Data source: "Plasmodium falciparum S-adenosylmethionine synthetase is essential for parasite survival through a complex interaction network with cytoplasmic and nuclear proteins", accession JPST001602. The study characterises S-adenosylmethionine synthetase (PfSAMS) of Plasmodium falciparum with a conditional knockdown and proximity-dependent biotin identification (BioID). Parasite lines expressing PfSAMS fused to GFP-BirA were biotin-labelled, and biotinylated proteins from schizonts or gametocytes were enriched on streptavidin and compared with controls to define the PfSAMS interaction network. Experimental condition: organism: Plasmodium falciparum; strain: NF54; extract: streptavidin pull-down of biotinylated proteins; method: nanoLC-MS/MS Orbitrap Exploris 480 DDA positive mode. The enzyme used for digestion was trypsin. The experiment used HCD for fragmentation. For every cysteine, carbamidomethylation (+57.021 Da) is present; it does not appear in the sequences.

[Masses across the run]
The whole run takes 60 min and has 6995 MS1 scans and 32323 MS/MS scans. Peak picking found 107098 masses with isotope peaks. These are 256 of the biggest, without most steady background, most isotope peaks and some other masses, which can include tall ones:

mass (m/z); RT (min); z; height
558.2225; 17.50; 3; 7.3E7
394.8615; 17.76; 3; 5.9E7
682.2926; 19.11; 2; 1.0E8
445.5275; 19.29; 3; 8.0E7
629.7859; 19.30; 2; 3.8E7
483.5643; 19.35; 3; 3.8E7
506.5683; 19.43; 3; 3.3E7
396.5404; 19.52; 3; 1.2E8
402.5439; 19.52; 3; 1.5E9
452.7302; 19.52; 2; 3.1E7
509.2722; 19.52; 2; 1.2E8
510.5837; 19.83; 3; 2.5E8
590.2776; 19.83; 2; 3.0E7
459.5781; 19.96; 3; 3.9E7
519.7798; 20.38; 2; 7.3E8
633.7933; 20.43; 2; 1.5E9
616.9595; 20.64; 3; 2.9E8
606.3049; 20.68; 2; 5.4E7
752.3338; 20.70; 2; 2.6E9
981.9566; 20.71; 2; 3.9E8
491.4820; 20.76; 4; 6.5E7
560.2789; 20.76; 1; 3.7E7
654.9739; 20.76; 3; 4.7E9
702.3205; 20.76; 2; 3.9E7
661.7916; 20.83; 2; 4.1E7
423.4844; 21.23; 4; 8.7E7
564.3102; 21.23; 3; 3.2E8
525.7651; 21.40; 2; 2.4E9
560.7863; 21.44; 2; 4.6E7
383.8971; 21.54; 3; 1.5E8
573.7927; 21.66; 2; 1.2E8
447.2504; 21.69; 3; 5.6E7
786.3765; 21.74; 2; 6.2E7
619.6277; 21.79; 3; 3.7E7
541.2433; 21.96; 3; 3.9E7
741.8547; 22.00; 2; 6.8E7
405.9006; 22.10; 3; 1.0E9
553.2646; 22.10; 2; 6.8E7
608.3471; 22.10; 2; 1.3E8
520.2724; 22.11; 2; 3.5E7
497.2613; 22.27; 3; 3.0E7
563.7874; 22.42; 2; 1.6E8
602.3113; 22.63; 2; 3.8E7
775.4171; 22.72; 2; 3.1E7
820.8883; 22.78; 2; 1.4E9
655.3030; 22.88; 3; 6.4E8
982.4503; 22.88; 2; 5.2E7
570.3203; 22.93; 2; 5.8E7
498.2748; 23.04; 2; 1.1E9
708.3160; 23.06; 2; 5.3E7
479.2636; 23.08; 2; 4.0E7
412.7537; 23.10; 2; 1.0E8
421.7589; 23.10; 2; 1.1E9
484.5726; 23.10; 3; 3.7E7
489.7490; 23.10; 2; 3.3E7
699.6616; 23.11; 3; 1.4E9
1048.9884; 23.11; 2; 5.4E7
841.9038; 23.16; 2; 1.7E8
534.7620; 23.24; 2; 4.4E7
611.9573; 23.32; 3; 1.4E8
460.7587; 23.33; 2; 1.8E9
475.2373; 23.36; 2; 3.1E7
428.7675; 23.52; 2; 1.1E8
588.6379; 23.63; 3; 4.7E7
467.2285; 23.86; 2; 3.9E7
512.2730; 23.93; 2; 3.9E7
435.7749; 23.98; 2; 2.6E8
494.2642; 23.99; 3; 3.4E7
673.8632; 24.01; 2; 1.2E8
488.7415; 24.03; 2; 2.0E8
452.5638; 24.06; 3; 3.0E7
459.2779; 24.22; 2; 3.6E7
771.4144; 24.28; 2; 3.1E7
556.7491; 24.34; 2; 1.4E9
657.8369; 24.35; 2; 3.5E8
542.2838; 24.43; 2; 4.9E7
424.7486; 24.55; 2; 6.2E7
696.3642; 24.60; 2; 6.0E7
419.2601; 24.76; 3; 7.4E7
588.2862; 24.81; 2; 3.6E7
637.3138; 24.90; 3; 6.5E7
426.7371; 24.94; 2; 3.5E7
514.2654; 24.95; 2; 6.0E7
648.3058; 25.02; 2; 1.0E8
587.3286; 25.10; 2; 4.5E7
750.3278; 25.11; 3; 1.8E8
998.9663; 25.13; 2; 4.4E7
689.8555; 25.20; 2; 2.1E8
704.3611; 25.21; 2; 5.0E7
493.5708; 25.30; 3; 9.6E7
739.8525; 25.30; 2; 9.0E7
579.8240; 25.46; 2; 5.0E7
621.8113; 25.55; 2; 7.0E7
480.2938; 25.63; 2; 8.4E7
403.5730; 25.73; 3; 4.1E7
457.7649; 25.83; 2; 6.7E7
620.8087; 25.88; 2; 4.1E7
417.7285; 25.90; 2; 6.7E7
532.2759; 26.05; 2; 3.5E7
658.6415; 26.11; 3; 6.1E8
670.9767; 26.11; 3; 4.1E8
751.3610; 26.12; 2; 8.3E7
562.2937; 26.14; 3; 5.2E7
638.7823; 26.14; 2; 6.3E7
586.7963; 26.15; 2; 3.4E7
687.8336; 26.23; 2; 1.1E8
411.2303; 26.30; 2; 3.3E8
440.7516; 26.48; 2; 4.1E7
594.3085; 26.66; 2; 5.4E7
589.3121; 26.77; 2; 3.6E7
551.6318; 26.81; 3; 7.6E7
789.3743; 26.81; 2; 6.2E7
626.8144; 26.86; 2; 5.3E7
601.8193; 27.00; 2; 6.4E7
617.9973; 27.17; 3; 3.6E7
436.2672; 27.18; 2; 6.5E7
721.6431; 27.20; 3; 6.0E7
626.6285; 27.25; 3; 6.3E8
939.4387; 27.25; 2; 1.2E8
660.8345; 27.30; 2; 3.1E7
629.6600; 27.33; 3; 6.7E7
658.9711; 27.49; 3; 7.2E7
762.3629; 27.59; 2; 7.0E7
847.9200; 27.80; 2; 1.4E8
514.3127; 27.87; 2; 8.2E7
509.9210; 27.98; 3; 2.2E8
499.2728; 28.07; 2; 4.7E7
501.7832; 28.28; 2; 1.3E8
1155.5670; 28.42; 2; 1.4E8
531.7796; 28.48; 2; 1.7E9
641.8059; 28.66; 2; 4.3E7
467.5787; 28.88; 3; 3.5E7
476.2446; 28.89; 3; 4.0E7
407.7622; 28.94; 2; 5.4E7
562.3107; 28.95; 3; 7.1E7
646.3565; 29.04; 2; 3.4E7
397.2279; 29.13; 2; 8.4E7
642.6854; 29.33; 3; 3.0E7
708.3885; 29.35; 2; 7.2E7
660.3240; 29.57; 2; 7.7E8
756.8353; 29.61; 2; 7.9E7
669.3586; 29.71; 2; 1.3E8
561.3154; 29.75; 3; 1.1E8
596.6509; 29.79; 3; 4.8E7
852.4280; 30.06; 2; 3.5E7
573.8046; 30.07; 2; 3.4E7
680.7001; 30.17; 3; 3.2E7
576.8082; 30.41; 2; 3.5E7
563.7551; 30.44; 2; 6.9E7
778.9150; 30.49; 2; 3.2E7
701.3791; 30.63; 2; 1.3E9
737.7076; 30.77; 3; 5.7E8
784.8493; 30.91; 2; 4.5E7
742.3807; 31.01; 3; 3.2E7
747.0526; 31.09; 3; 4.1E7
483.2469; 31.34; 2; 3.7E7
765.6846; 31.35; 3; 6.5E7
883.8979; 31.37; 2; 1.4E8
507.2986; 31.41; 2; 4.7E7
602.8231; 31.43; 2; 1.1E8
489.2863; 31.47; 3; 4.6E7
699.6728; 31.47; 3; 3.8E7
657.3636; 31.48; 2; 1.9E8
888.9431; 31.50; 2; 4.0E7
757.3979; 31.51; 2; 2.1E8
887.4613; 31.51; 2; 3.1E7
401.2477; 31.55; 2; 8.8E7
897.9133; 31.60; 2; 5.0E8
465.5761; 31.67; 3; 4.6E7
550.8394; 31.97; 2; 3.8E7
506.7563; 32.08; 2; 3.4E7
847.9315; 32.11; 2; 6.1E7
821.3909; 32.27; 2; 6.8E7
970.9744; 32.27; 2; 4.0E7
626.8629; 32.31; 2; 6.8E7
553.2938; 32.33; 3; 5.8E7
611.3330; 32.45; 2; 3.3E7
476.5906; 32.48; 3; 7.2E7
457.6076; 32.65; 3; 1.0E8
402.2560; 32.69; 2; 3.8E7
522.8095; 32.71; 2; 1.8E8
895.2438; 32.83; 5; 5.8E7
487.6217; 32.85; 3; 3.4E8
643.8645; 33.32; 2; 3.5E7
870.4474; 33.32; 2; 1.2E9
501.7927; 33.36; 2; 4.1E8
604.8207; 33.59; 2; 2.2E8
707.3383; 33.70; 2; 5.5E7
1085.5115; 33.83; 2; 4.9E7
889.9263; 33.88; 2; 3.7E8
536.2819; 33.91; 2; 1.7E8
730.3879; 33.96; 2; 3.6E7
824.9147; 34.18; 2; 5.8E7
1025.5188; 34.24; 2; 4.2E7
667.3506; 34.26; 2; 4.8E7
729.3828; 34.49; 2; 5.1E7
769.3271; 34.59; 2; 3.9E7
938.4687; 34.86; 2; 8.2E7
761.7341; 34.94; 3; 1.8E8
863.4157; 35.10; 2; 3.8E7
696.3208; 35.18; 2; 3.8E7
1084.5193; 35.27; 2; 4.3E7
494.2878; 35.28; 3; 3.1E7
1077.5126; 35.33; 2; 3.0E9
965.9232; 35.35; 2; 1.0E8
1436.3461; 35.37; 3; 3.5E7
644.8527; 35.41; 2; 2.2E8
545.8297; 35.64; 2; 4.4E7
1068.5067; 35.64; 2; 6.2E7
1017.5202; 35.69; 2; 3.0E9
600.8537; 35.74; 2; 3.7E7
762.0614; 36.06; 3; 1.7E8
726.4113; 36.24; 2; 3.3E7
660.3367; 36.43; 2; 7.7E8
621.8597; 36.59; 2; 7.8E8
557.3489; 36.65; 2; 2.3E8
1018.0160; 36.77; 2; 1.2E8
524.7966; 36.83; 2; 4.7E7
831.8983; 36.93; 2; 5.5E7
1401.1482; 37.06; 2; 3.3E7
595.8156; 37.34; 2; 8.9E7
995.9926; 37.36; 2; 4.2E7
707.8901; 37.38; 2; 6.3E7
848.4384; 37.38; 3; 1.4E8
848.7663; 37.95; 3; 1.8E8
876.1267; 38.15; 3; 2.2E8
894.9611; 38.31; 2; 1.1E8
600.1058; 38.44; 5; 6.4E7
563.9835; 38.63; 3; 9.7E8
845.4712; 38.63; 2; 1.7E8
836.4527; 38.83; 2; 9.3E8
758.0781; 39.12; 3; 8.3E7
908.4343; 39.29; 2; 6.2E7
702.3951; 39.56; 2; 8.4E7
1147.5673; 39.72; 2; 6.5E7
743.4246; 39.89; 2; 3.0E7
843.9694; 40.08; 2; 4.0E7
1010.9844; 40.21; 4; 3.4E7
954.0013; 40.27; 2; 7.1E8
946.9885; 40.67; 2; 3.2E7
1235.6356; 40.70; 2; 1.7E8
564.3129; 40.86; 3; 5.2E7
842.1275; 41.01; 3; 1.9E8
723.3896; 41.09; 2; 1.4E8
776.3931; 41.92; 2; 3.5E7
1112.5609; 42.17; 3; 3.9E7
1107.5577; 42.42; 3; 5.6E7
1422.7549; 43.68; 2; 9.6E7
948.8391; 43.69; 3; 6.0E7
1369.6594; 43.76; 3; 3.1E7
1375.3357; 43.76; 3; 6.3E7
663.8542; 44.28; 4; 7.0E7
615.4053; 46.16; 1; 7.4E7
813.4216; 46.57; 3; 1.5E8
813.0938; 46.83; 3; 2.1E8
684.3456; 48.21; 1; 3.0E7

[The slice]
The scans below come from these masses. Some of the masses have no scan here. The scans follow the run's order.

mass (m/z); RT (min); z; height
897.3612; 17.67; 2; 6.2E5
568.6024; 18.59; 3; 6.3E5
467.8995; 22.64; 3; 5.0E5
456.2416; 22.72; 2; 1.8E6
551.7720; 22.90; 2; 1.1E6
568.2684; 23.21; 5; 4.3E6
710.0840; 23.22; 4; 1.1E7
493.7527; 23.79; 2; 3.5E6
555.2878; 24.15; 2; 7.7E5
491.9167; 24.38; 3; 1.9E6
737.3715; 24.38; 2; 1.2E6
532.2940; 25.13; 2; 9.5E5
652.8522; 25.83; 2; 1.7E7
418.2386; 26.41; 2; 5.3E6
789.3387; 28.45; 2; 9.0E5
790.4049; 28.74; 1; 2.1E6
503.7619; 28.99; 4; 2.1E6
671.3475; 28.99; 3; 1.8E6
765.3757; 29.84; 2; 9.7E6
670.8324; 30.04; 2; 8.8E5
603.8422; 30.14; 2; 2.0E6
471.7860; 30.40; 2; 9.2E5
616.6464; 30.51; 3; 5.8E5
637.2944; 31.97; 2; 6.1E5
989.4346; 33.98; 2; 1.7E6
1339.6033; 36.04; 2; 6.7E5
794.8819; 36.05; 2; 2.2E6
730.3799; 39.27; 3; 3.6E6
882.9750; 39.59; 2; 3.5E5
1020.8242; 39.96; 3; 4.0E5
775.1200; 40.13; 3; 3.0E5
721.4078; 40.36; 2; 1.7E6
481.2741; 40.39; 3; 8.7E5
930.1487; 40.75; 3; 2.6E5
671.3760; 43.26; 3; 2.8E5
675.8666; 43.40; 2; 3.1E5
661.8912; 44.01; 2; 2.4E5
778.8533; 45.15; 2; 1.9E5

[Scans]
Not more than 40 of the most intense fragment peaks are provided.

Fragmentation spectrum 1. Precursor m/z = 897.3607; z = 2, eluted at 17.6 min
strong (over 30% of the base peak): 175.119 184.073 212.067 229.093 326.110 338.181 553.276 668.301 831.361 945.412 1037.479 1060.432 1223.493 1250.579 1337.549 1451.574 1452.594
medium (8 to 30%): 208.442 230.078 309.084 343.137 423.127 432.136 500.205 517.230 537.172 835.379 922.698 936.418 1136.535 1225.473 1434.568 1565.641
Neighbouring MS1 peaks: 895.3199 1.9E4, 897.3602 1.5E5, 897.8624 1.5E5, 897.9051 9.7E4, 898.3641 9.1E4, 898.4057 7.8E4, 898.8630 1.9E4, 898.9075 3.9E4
Peak labels: 175.119 y1 +R, 338.181 y2 +Y, 553.276 y4 +NT, 668.301 y5 +D, 831.361 y6 +Y, 945.412 y7 +N, 1060.432 y8 +D, 1223.493 y9 +Y, 1337.549 y10 +N, 1451.574 y11 +N, 1565.641 y12 +N, 229.093 b2 +NN, 343.137 b3 +N, 1434.568 y11-NH3, 212.067 b2-NH3, 326.110 b3-NH3, 230.078 int. DN
Likeliest peptide: NNNNNYDNYDNTYR (99%)

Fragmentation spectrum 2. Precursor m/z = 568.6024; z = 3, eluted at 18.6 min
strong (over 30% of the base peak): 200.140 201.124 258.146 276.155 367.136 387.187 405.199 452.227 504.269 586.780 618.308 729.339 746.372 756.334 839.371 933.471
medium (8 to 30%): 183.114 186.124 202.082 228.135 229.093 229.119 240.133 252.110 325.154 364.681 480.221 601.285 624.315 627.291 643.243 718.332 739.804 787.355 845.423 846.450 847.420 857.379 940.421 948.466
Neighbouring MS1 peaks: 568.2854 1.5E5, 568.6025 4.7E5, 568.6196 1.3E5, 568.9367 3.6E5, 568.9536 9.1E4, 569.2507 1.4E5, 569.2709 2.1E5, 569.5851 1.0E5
Peak labels: 276.155 y2 +EK, 405.199 y3 +E, 504.269 y4 +V, 618.308 y5 +N, 746.372 y6 +Q, 847.420 y7 +T, 948.466 y8 +T, 229.119 b2 +LD, 480.221 b4 +NH, 627.291 b5 +F, 756.334 b6 +E, 857.379 b7 +T, 258.146 y2-H2O, 387.187 y3-H2O, 601.285 y5-NH3, 729.339 y6-NH3, 364.681 y6-H2O^2, 325.154 b3-H2O, 839.371 b7-H2O, 940.421 b8-H2O, 201.124 a2, 452.227 a4, 252.110 int. NH, 367.136 int. DNH
Likeliest peptide: LDNHFETTQNVEEK (99%)

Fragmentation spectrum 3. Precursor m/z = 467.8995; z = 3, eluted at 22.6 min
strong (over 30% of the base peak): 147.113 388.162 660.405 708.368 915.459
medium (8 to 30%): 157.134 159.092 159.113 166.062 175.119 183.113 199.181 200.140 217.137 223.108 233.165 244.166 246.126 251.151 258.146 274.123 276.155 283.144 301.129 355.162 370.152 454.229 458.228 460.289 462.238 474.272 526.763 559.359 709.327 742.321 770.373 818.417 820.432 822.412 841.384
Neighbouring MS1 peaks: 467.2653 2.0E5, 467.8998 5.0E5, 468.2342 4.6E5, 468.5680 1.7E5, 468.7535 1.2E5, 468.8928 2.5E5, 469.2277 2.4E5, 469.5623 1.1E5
Peak labels: 147.113 y1 +K, 276.155 y2 +E, 462.238 y3 +W, 818.417 y7, 915.459 y8 +P, 458.228 y8^2, 526.763 y9^2 +H, 841.384 b8, 258.146 y2-H2O, 223.108 y3-NH3^2, 159.113 a2, 355.162 int. PADA, 370.152 int. SYH-H2O, 388.162 int. SYH, 454.229 int. PADAV, 159.092 imm(W)
Likeliest peptide: VSYHPADAVWEK (99%)
Looks chimeric with: LCTVATLR, 2+, precursor 467.26. Ions: 175.119 y1, 274.123 b2, 460.289 y4, 559.359 y5, 660.405 y6, 820.432 y7

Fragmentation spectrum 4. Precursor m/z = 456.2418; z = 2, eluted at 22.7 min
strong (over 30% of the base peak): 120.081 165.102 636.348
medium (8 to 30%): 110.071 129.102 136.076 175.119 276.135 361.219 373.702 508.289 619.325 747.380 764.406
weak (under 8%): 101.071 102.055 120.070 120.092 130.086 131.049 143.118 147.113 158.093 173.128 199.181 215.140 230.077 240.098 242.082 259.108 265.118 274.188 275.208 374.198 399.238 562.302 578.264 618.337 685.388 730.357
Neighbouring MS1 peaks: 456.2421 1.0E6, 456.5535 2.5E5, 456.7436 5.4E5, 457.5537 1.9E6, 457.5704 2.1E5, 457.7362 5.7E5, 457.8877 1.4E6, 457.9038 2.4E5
Peak labels: 175.119 y1 +R, 274.188 y2 +V, 361.219 y3 +S, 508.289 y4 +F, 636.348 y5 +Q, 764.406 y6 +Q, 276.135 b2 +FQ, 158.093 y1-NH3, 618.337 y5-H2O, 619.325 y5-NH3, 747.380 y6-NH3, 373.702 y6-H2O^2, 259.108 b2-NH3, 101.071 imm(Q), 120.081 imm(F)
Likeliest peptide: FQQFSVR (99%)

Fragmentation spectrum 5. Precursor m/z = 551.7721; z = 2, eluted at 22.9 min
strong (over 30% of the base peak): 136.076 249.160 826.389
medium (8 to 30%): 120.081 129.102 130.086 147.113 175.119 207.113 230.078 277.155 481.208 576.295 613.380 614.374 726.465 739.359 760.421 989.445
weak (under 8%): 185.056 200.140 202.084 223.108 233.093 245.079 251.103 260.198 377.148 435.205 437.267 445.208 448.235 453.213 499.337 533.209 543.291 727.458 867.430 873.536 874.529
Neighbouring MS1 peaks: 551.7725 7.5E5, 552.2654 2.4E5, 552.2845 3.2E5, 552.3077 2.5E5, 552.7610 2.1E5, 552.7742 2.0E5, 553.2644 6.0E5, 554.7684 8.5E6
Peak labels: 175.119 y1 +R, 448.235 y3 +LC, 576.295 y4 +Q, 739.359 y5 +Y, 826.389 y6 +S, 989.445 y7 +Y, 277.155 b2 +LY, 249.160 a2, 223.108 int. YS-CO, 233.093 int. YS-H2O, 251.103 int. YS, 136.076 imm(Y)
Likeliest peptide: LYSYQLCR (99%)

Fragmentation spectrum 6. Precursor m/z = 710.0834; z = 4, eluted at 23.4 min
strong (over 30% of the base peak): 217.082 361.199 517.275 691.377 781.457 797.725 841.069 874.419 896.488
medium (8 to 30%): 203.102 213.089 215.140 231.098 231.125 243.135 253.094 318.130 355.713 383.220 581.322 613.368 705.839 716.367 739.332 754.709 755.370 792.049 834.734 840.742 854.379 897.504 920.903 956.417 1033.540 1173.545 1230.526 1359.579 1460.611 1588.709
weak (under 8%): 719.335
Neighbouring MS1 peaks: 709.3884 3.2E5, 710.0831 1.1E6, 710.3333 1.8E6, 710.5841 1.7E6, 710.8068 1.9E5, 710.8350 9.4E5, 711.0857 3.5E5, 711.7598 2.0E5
Peak labels: 613.368 y5, 355.713 y6^2 +P, 781.457 y7 +A, 896.488 y8 +D, 1033.540 y9 +H, 517.275 y9^2, 581.322 y10^2 +K, 716.367 y18^3, 754.709 y19^3 +D, 797.725 y20^3 +E, 840.742 y21^3 +E, 874.419 y22^3 +T, 217.082 b2 +SE, 318.130 b3 +T, 705.839 prec-NH3^4, 203.102 int. ET-CO, 213.089 int. ET-H2O, 215.140 int. LE-CO, 231.098 int. ET, 243.135 int. LE, 253.094 int. HD
Likeliest peptide: SETEEDLDLERDEDKHDAPPVIER (90%)

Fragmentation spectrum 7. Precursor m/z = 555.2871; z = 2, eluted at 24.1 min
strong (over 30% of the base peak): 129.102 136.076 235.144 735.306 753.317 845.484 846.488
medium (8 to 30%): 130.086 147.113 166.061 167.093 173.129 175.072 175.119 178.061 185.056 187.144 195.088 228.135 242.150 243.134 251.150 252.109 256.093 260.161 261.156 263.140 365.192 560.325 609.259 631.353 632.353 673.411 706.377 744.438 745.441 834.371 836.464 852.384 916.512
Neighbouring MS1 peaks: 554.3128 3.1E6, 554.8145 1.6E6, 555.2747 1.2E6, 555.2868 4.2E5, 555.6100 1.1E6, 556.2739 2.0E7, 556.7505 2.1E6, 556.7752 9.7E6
Peak labels: 147.113 y1 +K, 560.325 y4 +HLY, 673.411 y5 +I, 836.464 y6 +Y, 129.102 y1-H2O, 130.086 y1-NH3, 185.056 b2-H2O, 256.093 b3-H2O, 175.072 a2, 136.076 imm(Y)
Likeliest peptide: DSAYIHLYK (99%)
Looks chimeric with: YVTLTQNIR, 2+, precursor 554.31. Ions: 175.119 y1, 263.140 b2, 631.353 y5, 706.377 b6, 744.438 y6, 845.484 y7

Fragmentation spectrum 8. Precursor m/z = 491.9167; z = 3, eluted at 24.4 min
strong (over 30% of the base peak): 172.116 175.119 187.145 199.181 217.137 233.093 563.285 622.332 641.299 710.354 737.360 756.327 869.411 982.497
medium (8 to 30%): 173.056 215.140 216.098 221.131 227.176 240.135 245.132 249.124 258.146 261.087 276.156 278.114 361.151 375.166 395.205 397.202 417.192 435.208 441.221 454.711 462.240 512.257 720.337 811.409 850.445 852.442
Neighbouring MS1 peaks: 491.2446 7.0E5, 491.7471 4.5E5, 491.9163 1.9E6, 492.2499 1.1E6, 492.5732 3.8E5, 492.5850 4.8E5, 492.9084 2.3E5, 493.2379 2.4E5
Peak labels: 175.119 y1 +R, 441.221 y3 +HE, 512.257 y4 +A, 641.299 y5 +E, 756.327 y6 +D, 869.411 y7 +L, 435.208 y7^2, 982.497 y8 +I, 278.114 b2 +YN, 261.087 b2-NH3, 361.151 b3-H2O
Likeliest peptide: YNTIILDEAHER (99%)
Looks chimeric with: MLDNLGYR, 2+, precursor 491.25. Ions: 245.132 b2, 395.205 y3, 622.332 y5, 737.360 y6, 850.445 y7

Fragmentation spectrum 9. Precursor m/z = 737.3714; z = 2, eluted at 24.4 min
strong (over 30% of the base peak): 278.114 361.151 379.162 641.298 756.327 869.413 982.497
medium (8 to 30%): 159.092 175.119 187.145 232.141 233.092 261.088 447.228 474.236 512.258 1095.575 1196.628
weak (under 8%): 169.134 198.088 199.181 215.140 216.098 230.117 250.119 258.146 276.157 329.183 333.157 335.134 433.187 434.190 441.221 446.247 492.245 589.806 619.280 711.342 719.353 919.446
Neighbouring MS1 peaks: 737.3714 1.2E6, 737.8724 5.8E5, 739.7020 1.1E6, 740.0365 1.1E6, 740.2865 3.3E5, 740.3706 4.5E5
The same neutral mass as scan 8, at another charge and at about the same time. Recurring here: that scan's b2, y1, y3, y4, y5, y6, y7 and y8.
Peak labels: 175.119 y1 +R, 441.221 y3 +HE, 512.258 y4 +A, 641.298 y5 +E, 756.327 y6 +D, 869.413 y7 +L, 982.497 y8 +I, 1095.575 y9 +I, 1196.628 y10 +T, 278.114 b2 +YN, 379.162 b3 +T, 492.245 b4 +I, 589.806 y10-H2O^2, 261.088 b2-NH3, 361.151 b3-H2O, 474.236 b4-H2O, 250.119 a2, 187.145 int. TI-CO, 198.088 int. NT-H2O, 215.140 int. TI, 216.098 int. NT, 329.183 int. NTI
Likeliest peptide: YNTIILDEAHER (99%)

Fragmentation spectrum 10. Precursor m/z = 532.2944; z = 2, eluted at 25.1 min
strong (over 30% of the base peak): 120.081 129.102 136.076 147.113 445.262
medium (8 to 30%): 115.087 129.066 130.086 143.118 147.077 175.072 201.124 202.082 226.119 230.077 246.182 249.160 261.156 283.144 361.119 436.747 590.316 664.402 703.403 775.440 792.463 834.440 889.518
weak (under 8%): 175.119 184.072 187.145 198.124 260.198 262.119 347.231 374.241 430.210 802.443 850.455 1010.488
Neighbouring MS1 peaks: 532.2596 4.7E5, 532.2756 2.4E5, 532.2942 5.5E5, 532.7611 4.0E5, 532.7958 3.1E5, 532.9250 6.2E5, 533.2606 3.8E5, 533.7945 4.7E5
Peak labels: 147.113 y1 +K, 246.182 y2 +V, 347.231 y3 +T, 664.402 y6 +GFI, 792.463 y7 +Q, 889.518 y8 +P, 445.262 y8^2, 175.072 b2 +SS, 129.102 y1-H2O, 130.086 y1-NH3, 775.440 y7-NH3, 436.747 y8-NH3^2, 147.077 a2, 198.124 int. PQ-CO, 201.124 int. TV, 226.119 int. PQ, 430.210 int. PQGF, 120.081 imm(F)
Likeliest peptide: SSPQGFITVK (99%)

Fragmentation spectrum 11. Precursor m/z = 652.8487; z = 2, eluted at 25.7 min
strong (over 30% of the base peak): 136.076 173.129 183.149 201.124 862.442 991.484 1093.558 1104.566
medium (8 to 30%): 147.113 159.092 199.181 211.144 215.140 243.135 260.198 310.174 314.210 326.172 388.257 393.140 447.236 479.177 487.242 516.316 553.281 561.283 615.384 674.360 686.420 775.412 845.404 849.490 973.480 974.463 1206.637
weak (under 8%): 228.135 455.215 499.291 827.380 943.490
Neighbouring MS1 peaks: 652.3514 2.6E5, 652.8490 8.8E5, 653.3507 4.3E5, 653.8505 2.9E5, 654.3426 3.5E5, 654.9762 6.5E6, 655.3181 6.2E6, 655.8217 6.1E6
Peak labels: 147.113 y1 +K, 310.174 y2 +Y, 447.236 y3 +H, 561.283 y4 +N, 674.360 y5 +L, 775.412 y6 +T, 862.442 y7 +S, 991.484 y8 +E, 1104.566 y9 +I, 201.124 b2 +SL, 314.210 b3 +I, 973.480 y8-H2O, 974.463 y8-NH3, 487.242 y8-H2O^2, 173.129 a2, 215.140 int. TL, 228.135 int. LN, 243.135 int. IE, 136.076 imm(Y)
Likeliest peptide: SLIESTLNHYK (99%)

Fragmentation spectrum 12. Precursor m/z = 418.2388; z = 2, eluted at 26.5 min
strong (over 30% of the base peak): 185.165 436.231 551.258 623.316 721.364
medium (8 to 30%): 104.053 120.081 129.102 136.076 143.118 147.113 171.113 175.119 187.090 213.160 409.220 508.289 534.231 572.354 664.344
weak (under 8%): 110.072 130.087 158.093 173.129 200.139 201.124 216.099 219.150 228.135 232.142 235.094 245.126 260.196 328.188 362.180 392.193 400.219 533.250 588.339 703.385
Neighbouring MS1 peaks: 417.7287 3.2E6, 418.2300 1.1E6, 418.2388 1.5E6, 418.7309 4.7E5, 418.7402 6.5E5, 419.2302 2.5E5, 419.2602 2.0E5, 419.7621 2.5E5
Peak labels: 175.119 y1 +R, 409.220 y3 +FS, 508.289 y4 +V, 623.316 y5 +D, 213.160 b2 +IV, 328.188 b3 +D, 158.093 y1-NH3, 245.126 y2-NH3, 392.193 y3-NH3, 185.165 a2, 120.081 imm(F)
Likeliest peptide: IVDVFSR (98%)

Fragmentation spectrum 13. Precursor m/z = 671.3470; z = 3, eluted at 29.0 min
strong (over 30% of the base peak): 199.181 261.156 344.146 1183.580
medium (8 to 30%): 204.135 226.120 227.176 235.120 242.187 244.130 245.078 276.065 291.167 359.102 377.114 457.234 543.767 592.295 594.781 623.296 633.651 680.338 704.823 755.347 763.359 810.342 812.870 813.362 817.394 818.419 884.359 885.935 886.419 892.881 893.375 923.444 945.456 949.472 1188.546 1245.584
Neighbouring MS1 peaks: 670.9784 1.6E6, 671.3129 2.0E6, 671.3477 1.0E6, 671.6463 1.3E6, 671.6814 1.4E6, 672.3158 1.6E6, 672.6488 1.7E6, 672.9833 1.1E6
Peak labels: 261.156 y2 +NK, 818.419 y7, 949.472 y8 +M, 543.767 y9^2 +H, 1183.580 y10 +P, 592.295 y10^2, 885.935 y15^2, 633.651 y16^3 +K, 242.187 b2 +IK, 763.359 b13^2, 244.130 y2-NH3, 235.120 b4-NH3^2, 344.146 int. DEV
Likeliest peptide: IKDEVIMPHMSDELINK (90%)
Looks chimeric with: IICDTYGGWGAHGGGAFSGK, 3+, precursor 670.98. Ions: 204.135 y2, 227.176 b2, 291.167 y3, 680.338 y8, 817.394 y9, 945.456 y11, 1245.584 y14

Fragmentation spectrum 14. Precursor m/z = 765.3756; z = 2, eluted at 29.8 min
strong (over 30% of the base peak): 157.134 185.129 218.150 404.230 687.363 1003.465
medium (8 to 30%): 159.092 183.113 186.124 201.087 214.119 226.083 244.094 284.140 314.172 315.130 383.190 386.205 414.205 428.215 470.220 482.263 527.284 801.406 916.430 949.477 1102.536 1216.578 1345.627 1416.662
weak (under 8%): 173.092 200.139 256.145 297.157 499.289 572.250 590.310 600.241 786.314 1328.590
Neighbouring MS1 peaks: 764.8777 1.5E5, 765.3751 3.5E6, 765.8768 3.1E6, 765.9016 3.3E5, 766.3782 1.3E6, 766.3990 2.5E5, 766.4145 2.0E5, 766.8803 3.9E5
Peak labels: 218.150 y2 +AK, 404.230 y3 +W, 590.310 y4 +W, 687.363 y5 +P, 801.406 y6 +N, 916.430 y7 +D, 1003.465 y8 +S, 1102.536 y9 +V, 1216.578 y10 +N, 1345.627 y11 +E, 1416.662 y12 +A, 185.129 b2 +IA, 314.172 b3 +E, 428.215 b4 +N, 527.284 b5 +V, 200.139 y2-H2O, 1328.590 y11-NH3, 157.134 a2, 499.289 a5, 173.092 int. AE-CO, 186.124 int. NV-CO, 201.087 int. AE, 214.119 int. NV, 226.083 int. EN-H2O, 244.094 int. EN, 256.145 int. PW-CO, 284.140 int. PW, 315.130 int. AEN, 470.220 int. PWW, 159.092 imm(W)
Likeliest peptide: IAENVSDNPWWAK (99%)

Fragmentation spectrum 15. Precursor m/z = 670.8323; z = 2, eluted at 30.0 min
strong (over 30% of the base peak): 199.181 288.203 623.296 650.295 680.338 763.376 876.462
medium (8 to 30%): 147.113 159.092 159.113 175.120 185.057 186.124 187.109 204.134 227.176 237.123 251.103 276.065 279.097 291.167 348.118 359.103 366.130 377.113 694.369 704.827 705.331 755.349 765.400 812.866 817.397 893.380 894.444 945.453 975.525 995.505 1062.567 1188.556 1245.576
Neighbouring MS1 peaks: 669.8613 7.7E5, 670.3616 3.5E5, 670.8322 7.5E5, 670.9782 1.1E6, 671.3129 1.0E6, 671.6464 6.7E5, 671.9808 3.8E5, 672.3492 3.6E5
Peak labels: 175.120 y1 +R, 288.203 y2 +L, 650.295 y5 +CSD, 763.376 y6 +L, 876.462 y7 +L, 975.525 y8 +V, 1062.567 y9 +S, 279.097 b2 +YD, 366.130 b3 +S, 348.118 b3-H2O, 251.103 a2
Likeliest peptide: YDSVLLCSDLR (99%)
Looks chimeric with: IICDTYGGWGAHGGGAFSGK, 3+, precursor 670.98. Ions: 147.113 y1, 204.134 y2, 227.176 b2, 291.167 y3, 680.338 y8, 817.397 y9, 945.453 y11, 1188.556 y13, 1245.576 y14

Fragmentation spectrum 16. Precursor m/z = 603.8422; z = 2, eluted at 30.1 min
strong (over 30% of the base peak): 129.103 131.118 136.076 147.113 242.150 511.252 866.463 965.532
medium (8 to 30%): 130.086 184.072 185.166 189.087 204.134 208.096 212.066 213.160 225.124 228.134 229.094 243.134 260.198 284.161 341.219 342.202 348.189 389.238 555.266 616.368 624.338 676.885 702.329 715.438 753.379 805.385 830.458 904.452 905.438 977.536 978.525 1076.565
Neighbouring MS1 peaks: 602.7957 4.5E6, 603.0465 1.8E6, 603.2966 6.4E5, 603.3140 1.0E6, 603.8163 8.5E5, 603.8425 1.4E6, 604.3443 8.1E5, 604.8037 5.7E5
Peak labels: 147.113 y1 +K, 348.189 y3 +NS, 511.252 y4 +Y, 624.338 y5 +I, 753.379 y6 +E, 866.463 y7 +L, 965.532 y8 +V, 242.150 b2 +LQ, 341.219 b3 +V, 129.103 y1-H2O, 130.086 y1-NH3, 1076.565 y9-NH3, 225.124 b2-NH3, 185.166 int. VL-CO, 213.160 int. VL, 228.134 int. QV, 243.134 int. LE, 342.202 int. VLE, 136.076 imm(Y)
Likeliest peptide: LQVLEIYNSK (99%)

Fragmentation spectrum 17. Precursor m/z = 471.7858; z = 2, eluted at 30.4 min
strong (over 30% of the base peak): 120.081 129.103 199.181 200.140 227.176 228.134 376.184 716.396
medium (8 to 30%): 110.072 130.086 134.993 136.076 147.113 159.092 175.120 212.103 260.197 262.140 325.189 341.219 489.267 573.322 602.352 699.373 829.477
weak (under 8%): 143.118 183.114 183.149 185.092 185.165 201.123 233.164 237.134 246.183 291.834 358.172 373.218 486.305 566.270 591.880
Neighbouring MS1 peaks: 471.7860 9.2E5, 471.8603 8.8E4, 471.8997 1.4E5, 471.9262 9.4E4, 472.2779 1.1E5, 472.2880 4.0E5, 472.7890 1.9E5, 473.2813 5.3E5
Peak labels: 147.113 y1 +K, 262.140 y2 +D, 376.184 y3 +N, 489.267 y4 +I, 602.352 y5 +L, 716.396 y6 +N, 829.477 y7 +I, 227.176 b2 +II, 341.219 b3 +N, 129.103 y1-H2O, 130.086 y1-NH3, 358.172 y3-H2O, 699.373 y6-NH3, 199.181 a2, 200.140 int. IN-CO, 228.134 int. IN
Likeliest peptide: IINLINDK (75%); LLNLLNDK (20%)
Mass alone cannot separate the I and L versions.

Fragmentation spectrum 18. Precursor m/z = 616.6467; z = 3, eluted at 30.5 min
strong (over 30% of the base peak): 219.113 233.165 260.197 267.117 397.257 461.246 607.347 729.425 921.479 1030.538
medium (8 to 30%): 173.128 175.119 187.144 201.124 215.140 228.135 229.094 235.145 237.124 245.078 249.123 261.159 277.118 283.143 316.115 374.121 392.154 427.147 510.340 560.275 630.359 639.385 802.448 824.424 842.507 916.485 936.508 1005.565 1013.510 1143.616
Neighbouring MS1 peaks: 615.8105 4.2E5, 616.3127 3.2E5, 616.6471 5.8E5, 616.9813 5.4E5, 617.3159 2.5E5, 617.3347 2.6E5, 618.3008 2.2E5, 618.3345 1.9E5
Peak labels: 260.197 y2 +IK, 397.257 y3 +H, 510.340 y4 +L, 639.385 y5 +E, 802.448 y6 +Y, 916.485 y7 +N, 1030.538 y8 +N, 1143.616 y9 +I, 261.159 b2 +IF, 1013.510 y8-NH3, 233.165 a2, 316.115 int. DEA, 374.121 int. EDE, 392.154 int. NNY
Likeliest peptide: IFEDEAINNYELHIK (99%)

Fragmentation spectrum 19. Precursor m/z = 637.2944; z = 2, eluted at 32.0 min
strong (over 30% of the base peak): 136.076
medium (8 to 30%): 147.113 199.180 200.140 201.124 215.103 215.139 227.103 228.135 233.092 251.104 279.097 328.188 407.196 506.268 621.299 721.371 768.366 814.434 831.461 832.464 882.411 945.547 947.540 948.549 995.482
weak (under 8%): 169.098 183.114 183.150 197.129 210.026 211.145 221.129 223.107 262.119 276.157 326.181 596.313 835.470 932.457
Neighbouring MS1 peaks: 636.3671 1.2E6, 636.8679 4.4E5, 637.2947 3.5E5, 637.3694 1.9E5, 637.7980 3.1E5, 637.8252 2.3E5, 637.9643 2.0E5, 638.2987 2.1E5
Peak labels: 147.113 y1 +K, 276.157 y2 +E, 407.196 y3 +M, 506.268 y4 +V, 621.299 y5 +D, 768.366 y6 +F, 882.411 y7 +N, 995.482 y8 +I, 279.097 b2 +YD, 251.104 a2, 200.140 int. IN-CO, 215.103 int. DV, 228.135 int. IN, 262.119 int. NF, 136.076 imm(Y)
Likeliest peptide: YDINFDVMEK (99%)

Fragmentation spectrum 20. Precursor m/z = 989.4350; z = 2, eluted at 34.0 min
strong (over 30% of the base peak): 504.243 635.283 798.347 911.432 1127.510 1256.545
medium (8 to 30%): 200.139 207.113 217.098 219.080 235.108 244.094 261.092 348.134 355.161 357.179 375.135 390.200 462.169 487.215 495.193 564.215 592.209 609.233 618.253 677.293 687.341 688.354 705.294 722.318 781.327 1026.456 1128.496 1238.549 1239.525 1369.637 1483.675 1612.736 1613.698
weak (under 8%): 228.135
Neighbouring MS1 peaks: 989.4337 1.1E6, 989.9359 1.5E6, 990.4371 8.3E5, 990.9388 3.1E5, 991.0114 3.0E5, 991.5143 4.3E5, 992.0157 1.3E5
Peak labels: 390.200 y3 +NEK, 504.243 y4 +N, 635.283 y5 +M, 798.347 y6 +Y, 911.432 y7 +I, 1026.456 y8 +D, 1127.510 y9 +T, 1256.545 y10 +E, 1369.637 y11 +I, 1483.675 y12 +N, 1612.736 y13 +E, 235.108 b2 +FS, 495.193 b4 +ME, 609.233 b5 +N, 722.318 b6 +I, 487.215 y4-NH3, 618.253 y5-NH3, 781.327 y6-NH3, 1238.549 y10-H2O, 1239.525 y10-NH3, 217.098 b2-H2O, 348.134 b3-H2O, 592.209 b5-NH3, 705.294 b6-NH3, 207.113 a2, 200.139 int. NI-CO, 219.080 int. SM, 228.135 int. NI, 244.094 int. EN, 261.092 int. ME, 357.179 int. ENI, 375.135 int. MEN, 462.169 int. SMEN
Likeliest peptide: FSMENIETDIYMNNEK (99%)

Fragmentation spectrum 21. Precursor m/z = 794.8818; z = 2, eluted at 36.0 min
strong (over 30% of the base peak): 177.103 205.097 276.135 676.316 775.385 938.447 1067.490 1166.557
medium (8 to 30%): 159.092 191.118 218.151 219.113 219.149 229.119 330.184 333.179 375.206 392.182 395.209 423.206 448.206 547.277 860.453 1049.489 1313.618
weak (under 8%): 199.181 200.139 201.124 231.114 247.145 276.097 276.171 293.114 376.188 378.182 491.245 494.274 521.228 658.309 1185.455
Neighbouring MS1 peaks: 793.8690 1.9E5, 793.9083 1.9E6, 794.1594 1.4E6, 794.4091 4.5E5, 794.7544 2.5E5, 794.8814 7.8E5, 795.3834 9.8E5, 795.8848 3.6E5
Peak labels: 218.151 y2 +AK, 333.179 y3 +D, 448.206 y4 +D, 547.277 y5 +V, 676.316 y6 +E, 775.385 y7 +V, 938.447 y8 +Y, 1067.490 y9 +E, 1166.557 y10 +V, 1313.618 y11 +F, 205.097 b2 +GF, 276.135 b3 +A, 423.206 b4 +F, 200.139 y2-H2O, 201.124 y2-NH3, 658.309 y6-H2O, 1049.489 y9-H2O, 177.103 a2, 395.209 a4, 191.118 int. FA-CO, 219.113 int. FA, 219.149 int. FV-CO, 229.119 int. VE, 247.145 int. FV, 293.114 int. EY, 376.188 int. FVE, 392.182 int. VEY, 521.228 int. EYVE
Likeliest peptide: GFAFVEYVEVDDAK (99%)

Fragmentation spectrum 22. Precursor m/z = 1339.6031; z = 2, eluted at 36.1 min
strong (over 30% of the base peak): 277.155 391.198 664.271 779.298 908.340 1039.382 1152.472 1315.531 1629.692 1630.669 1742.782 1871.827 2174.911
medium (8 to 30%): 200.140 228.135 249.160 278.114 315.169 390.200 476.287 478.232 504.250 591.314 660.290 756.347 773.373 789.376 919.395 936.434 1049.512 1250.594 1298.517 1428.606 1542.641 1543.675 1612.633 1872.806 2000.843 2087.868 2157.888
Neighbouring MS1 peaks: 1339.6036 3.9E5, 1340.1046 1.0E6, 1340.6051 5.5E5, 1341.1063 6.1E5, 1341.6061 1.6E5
Peak labels: 390.200 y3 +NEK, 504.250 y4 +N, 664.271 y5 +C, 779.298 y6 +D, 908.340 y7 +E, 1039.382 y8 +M, 1152.472 y9 +L, 1315.531 y10 +Y, 1428.606 y11 +L, 1542.641 y12 +N, 1629.692 y13 +S, 1742.782 y14 +I, 1871.827 y15 +E, 2000.843 y16 +E, 2087.868 y17 +S, 2174.911 y18 +S, 277.155 b2 +LY, 391.198 b3 +N, 591.314 b5 +IS, 936.434 b8 +SEE, 1049.512 b9 +I, 1250.594 b11 +SN, 1298.517 y10-NH3, 1612.633 y13-NH3, 2157.888 y18-NH3, 789.376 b7-H2O, 919.395 b8-NH3, 249.160 a2, 200.140 int. NI-CO, 228.135 int. NI, 278.114 int. YN, 315.169 int. NIS, 478.232 int. YNIS
Likeliest peptide: LYNISSEEISNLYLMEDCNNEK (99%)

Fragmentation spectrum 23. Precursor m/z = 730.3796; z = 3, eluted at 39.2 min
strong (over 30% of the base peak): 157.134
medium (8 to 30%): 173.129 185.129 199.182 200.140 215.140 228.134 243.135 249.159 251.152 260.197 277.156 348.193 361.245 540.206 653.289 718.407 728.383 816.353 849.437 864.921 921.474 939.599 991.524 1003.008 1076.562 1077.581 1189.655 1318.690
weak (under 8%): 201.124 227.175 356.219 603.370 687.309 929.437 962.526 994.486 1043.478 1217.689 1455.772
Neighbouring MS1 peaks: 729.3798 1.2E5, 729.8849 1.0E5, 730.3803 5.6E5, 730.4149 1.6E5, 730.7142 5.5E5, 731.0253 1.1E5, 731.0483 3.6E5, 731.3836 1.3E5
Peak labels: 260.197 y2 +LK, 361.245 y3 +T, 603.370 y5 +EL, 718.407 y6 +D, 849.437 y7 +M, 962.526 y8 +L, 1076.562 y9 +N, 1189.655 y10 +I, 1318.690 y11 +E, 1455.772 y12 +H, 728.383 y12^2, 864.921 y15^2 +SDA, 921.474 y16^2 +L, 1003.008 y17^2 +Y, 185.129 b2 +AI, 348.193 b3 +Y, 994.486 y17-NH3^2, 157.134 a2, 173.129 int. LS-CO, 200.140 int. IN-CO, 201.124 int. LS, 215.140 int. LT, 228.134 int. IN, 243.135 int. EI, 249.159 int. IY-CO, 277.156 int. IY
Likeliest peptide: AIYLSDAHEINLMDELTLK (99%)

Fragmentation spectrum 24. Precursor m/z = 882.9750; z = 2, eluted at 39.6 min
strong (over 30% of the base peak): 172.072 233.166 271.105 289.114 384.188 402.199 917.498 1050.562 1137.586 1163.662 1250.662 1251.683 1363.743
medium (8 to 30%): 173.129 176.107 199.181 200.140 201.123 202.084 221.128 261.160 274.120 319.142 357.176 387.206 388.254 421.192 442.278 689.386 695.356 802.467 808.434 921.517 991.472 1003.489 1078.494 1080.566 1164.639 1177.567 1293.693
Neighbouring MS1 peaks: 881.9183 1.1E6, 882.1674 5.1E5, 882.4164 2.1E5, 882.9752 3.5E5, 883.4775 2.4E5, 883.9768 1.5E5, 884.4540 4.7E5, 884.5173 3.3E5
Peak labels: 689.386 y6, 802.467 y7 +I, 917.498 y8 +D, 1080.566 y9 +Y, 1137.586 y10 +G, 1250.662 y11 +L, 1363.743 y12 +I, 202.084 b2 +SN, 289.114 b3 +S, 402.199 b4 +L, 271.105 b3-H2O, 384.188 b4-H2O, 173.129 int. SL-CO, 201.123 int. SL
Likeliest peptide: SNSLILGYDISNDILK (99%)

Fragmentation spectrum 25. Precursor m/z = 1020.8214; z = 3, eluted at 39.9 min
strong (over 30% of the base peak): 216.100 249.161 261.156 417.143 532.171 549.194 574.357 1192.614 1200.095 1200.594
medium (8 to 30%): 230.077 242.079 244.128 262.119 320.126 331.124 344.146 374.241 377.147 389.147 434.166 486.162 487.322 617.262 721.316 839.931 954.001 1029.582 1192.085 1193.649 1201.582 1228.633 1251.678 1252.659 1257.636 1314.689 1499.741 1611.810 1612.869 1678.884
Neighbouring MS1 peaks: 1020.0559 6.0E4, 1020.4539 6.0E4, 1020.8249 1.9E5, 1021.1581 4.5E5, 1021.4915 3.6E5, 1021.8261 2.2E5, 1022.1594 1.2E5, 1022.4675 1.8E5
Peak labels: 261.156 y2 +NK, 374.241 y3 +L, 487.322 y4 +L, 574.357 y5 +S, 1029.582 y9, 1678.884 y14, 839.931 y14^2, 1200.095 y20^2, 320.126 b3 +N[+0.9840]GF, 434.166 b4 +N, 549.194 b5 +D, 244.128 y2-NH3, 417.143 b4-NH3, 532.171 b5-NH3, 230.077 int. ND, 262.119 int. FN, 331.124 int. SEN, 377.147 int. FND, 1200.594 y20^2 M+1
Likeliest peptide: N[+0.9840]GFNDISENYNINDEKYNDLISLLNK (85%)

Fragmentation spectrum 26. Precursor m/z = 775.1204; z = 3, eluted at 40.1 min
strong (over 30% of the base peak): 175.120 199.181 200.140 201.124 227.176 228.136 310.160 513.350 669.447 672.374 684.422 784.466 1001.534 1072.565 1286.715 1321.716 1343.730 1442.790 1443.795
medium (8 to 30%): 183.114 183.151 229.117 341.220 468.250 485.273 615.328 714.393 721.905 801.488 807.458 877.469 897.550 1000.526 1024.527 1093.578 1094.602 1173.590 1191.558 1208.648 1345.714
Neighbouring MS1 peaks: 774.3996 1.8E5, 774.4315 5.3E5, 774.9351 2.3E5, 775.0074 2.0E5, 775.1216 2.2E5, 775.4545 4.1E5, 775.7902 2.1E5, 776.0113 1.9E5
Peak labels: 175.120 y1 +R, 513.350 y4 +PLK, 669.447 y6 +GV, 784.466 y7 +N[+0.9840], 897.550 y8 +I, 1286.715 y11 +PYE, 1343.730 y12 +G, 672.374 y12^2, 1442.790 y13 +V, 721.905 y13^2, 227.176 b2 +IL, 341.220 b3 +N, 485.273 b5 +SG, 200.140 y3-NH3^2, 468.250 b5-NH3, 199.181 a2, 201.124 int. IN[+0.9840]-CO, 228.136 int. LN, 229.117 int. IN[+0.9840], 1443.795 y13 M+1
Likeliest peptide: ILNSGLLAVVGPYEIN[+0.9840]GVPLKR (99%)

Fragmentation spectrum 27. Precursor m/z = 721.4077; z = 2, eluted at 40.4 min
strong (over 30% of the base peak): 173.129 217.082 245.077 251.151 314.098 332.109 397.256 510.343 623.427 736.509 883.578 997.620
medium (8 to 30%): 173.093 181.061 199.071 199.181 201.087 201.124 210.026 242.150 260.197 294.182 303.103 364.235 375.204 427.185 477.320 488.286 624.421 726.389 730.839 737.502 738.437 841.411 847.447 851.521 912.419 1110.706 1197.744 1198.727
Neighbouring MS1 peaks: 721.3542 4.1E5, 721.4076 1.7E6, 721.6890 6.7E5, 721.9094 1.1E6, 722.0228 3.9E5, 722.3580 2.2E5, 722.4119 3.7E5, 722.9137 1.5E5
Peak labels: 260.197 y2 +LK, 397.256 y3 +H, 510.343 y4 +I, 623.427 y5 +L, 736.509 y6 +L, 883.578 y7 +F, 997.620 y8 +N, 1110.706 y9 +L, 1197.744 y10 +S, 245.077 b2 +DE, 332.109 b3 +S, 314.098 b3-H2O, 427.185 b4-H2O, 217.082 a2, 173.129 int. SL-CO, 201.124 int. SL, 251.151 int. IH, 364.235 int. LIH, 375.204 int. LNF, 477.320 int. LLIH, 488.286 int. LNFL
Likeliest peptide: DESLNFLLIHLK (99%)

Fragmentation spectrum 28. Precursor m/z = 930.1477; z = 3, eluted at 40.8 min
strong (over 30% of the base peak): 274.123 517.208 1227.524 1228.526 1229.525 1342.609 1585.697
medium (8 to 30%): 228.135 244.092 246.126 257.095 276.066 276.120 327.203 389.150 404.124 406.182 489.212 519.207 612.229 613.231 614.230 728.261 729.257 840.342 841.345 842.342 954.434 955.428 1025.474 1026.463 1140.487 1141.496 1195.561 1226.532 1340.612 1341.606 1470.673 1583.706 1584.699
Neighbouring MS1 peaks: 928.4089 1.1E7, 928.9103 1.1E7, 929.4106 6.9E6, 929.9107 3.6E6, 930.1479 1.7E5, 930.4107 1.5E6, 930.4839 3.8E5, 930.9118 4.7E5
Peak labels: 1195.561 y10, 228.135 b2 +LN, 327.203 b3 +V
Likeliest peptide: LNVLVGYVEQVEIHPDADTLYCLK (60%)

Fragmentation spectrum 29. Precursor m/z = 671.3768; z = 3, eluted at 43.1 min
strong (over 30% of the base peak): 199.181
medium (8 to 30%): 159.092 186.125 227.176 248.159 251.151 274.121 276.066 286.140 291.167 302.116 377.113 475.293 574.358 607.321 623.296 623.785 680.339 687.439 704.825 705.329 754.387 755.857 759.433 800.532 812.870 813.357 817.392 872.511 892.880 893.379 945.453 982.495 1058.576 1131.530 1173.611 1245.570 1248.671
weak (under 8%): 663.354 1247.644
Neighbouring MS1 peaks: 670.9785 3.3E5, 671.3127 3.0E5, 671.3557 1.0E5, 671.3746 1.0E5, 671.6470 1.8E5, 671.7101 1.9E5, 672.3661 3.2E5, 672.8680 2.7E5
Peak labels: 248.159 y2 +TK, 475.293 y4 +NI, 574.358 y5 +V, 687.439 y6 +L, 800.532 y7 +L, 251.151 b2 +HI, 607.321 b5 +IEN, 754.387 b6 +F, 982.495 b8 +LD
Likeliest peptide: HIIENFLDTELLVNITK (99%)
Looks chimeric with: IICDTYGGWGAHGGGAFSGK, 3+, precursor 670.98. Ions: 227.176 b2, 291.167 y3, 680.339 y8, 817.392 y9, 945.453 y11, 1131.530 y12

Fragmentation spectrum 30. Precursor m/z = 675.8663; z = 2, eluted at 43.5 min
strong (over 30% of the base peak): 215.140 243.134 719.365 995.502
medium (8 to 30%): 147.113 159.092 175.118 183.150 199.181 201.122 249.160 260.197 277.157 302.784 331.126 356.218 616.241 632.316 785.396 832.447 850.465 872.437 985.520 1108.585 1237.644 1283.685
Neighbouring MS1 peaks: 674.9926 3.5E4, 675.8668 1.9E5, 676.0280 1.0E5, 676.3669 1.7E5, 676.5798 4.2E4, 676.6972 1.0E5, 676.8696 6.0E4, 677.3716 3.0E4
Peak labels: 175.118 y1 +R, 719.365 y5, 832.447 y6 +I, 995.502 y7 +Y, 1108.585 y8 +L, 1237.644 y9 +E, 243.134 b2 +IE, 356.218 b3 +L, 215.140 a2, 249.160 int. LY-CO, 277.157 int. LY, 159.092 imm(W)
Likeliest peptide: IELYIPNFWR (99%)

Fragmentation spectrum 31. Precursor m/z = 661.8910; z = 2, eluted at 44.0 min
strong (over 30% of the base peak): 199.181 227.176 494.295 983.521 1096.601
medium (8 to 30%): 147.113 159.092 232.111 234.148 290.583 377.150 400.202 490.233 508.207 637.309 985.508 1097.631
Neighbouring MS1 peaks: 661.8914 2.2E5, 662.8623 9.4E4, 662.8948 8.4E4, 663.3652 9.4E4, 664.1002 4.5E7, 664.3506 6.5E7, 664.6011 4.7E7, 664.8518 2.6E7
Peak labels: 147.113 y1 +K, 234.148 y2 +S, 494.295 y4 +FL, 983.521 y8, 1096.601 y9 +I, 227.176 b2 +IL, 199.181 a2, 490.233 int. INDF
Likeliest peptide: ILINDFLFLSK (95%)

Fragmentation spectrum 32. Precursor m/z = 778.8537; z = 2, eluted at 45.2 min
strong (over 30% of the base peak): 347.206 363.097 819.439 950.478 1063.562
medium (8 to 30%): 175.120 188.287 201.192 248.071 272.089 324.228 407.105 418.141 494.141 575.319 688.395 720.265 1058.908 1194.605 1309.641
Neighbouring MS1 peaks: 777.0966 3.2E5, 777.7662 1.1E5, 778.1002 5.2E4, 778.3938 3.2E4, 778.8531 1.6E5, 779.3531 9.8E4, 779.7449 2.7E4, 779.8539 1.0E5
Peak labels: 175.120 y1 +R, 347.206 y3 +AT, 575.319 y5 +LD, 688.395 y6 +I, 819.439 y7 +M, 950.478 y8 +M, 1063.562 y9 +I, 1194.605 y10 +M, 1309.641 y11 +D, 248.071 b2 +SC, 363.097 b3 +D, 494.141 b4 +M, 720.265 b6-H2O, 407.105 int. CDM
Likeliest peptide: SCDMIMMILDATR (99%)

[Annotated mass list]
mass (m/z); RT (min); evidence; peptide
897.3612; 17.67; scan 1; NNNNNYDNYDNTYR
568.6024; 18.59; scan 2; LDNHFETTQNVEEK
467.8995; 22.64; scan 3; VSYHPADAVWEK
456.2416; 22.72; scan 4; FQQFSVR
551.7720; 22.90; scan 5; LYSYQLCR
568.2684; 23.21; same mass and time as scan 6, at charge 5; SETEEDLDLERDEDKHDAPPVIER
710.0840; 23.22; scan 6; SETEEDLDLERDEDKHDAPPVIER
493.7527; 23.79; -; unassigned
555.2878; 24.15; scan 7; DSAYIHLYK
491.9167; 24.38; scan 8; YNTIILDEAHER
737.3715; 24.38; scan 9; YNTIILDEAHER
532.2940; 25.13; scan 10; SSPQGFITVK
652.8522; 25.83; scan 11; SLIESTLNHYK
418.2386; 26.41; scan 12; IVDVFSR
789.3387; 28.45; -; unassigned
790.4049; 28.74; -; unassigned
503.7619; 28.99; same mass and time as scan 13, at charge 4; IKDEVIMPHMSDELINK
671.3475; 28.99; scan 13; IKDEVIMPHMSDELINK
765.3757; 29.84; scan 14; IAENVSDNPWWAK
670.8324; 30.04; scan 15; YDSVLLCSDLR
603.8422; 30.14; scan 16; LQVLEIYNSK
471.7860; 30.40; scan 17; IINLINDK (I or L uncertain)
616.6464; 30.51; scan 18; IFEDEAINNYELHIK
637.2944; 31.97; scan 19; YDINFDVMEK
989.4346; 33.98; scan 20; FSMENIETDIYMNNEK
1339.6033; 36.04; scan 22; LYNISSEEISNLYLMEDCNNEK
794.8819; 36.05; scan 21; GFAFVEYVEVDDAK
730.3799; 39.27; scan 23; AIYLSDAHEINLMDELTLK
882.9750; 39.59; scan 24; SNSLILGYDISNDILK
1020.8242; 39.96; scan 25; N[+0.9840]GFNDISENYNINDEKYNDLISLLNK
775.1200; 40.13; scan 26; ILNSGLLAVVGPYEIN[+0.9840]GVPLKR
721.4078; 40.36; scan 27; DESLNFLLIHLK
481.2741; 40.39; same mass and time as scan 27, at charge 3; DESLNFLLIHLK
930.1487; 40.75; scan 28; LNVLVGYVEQVEIHPDADTLYCLK (uncertain)
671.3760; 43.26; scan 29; HIIENFLDTELLVNITK
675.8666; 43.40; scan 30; IELYIPNFWR
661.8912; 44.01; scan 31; ILINDFLFLSK
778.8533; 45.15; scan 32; SCDMIMMILDATR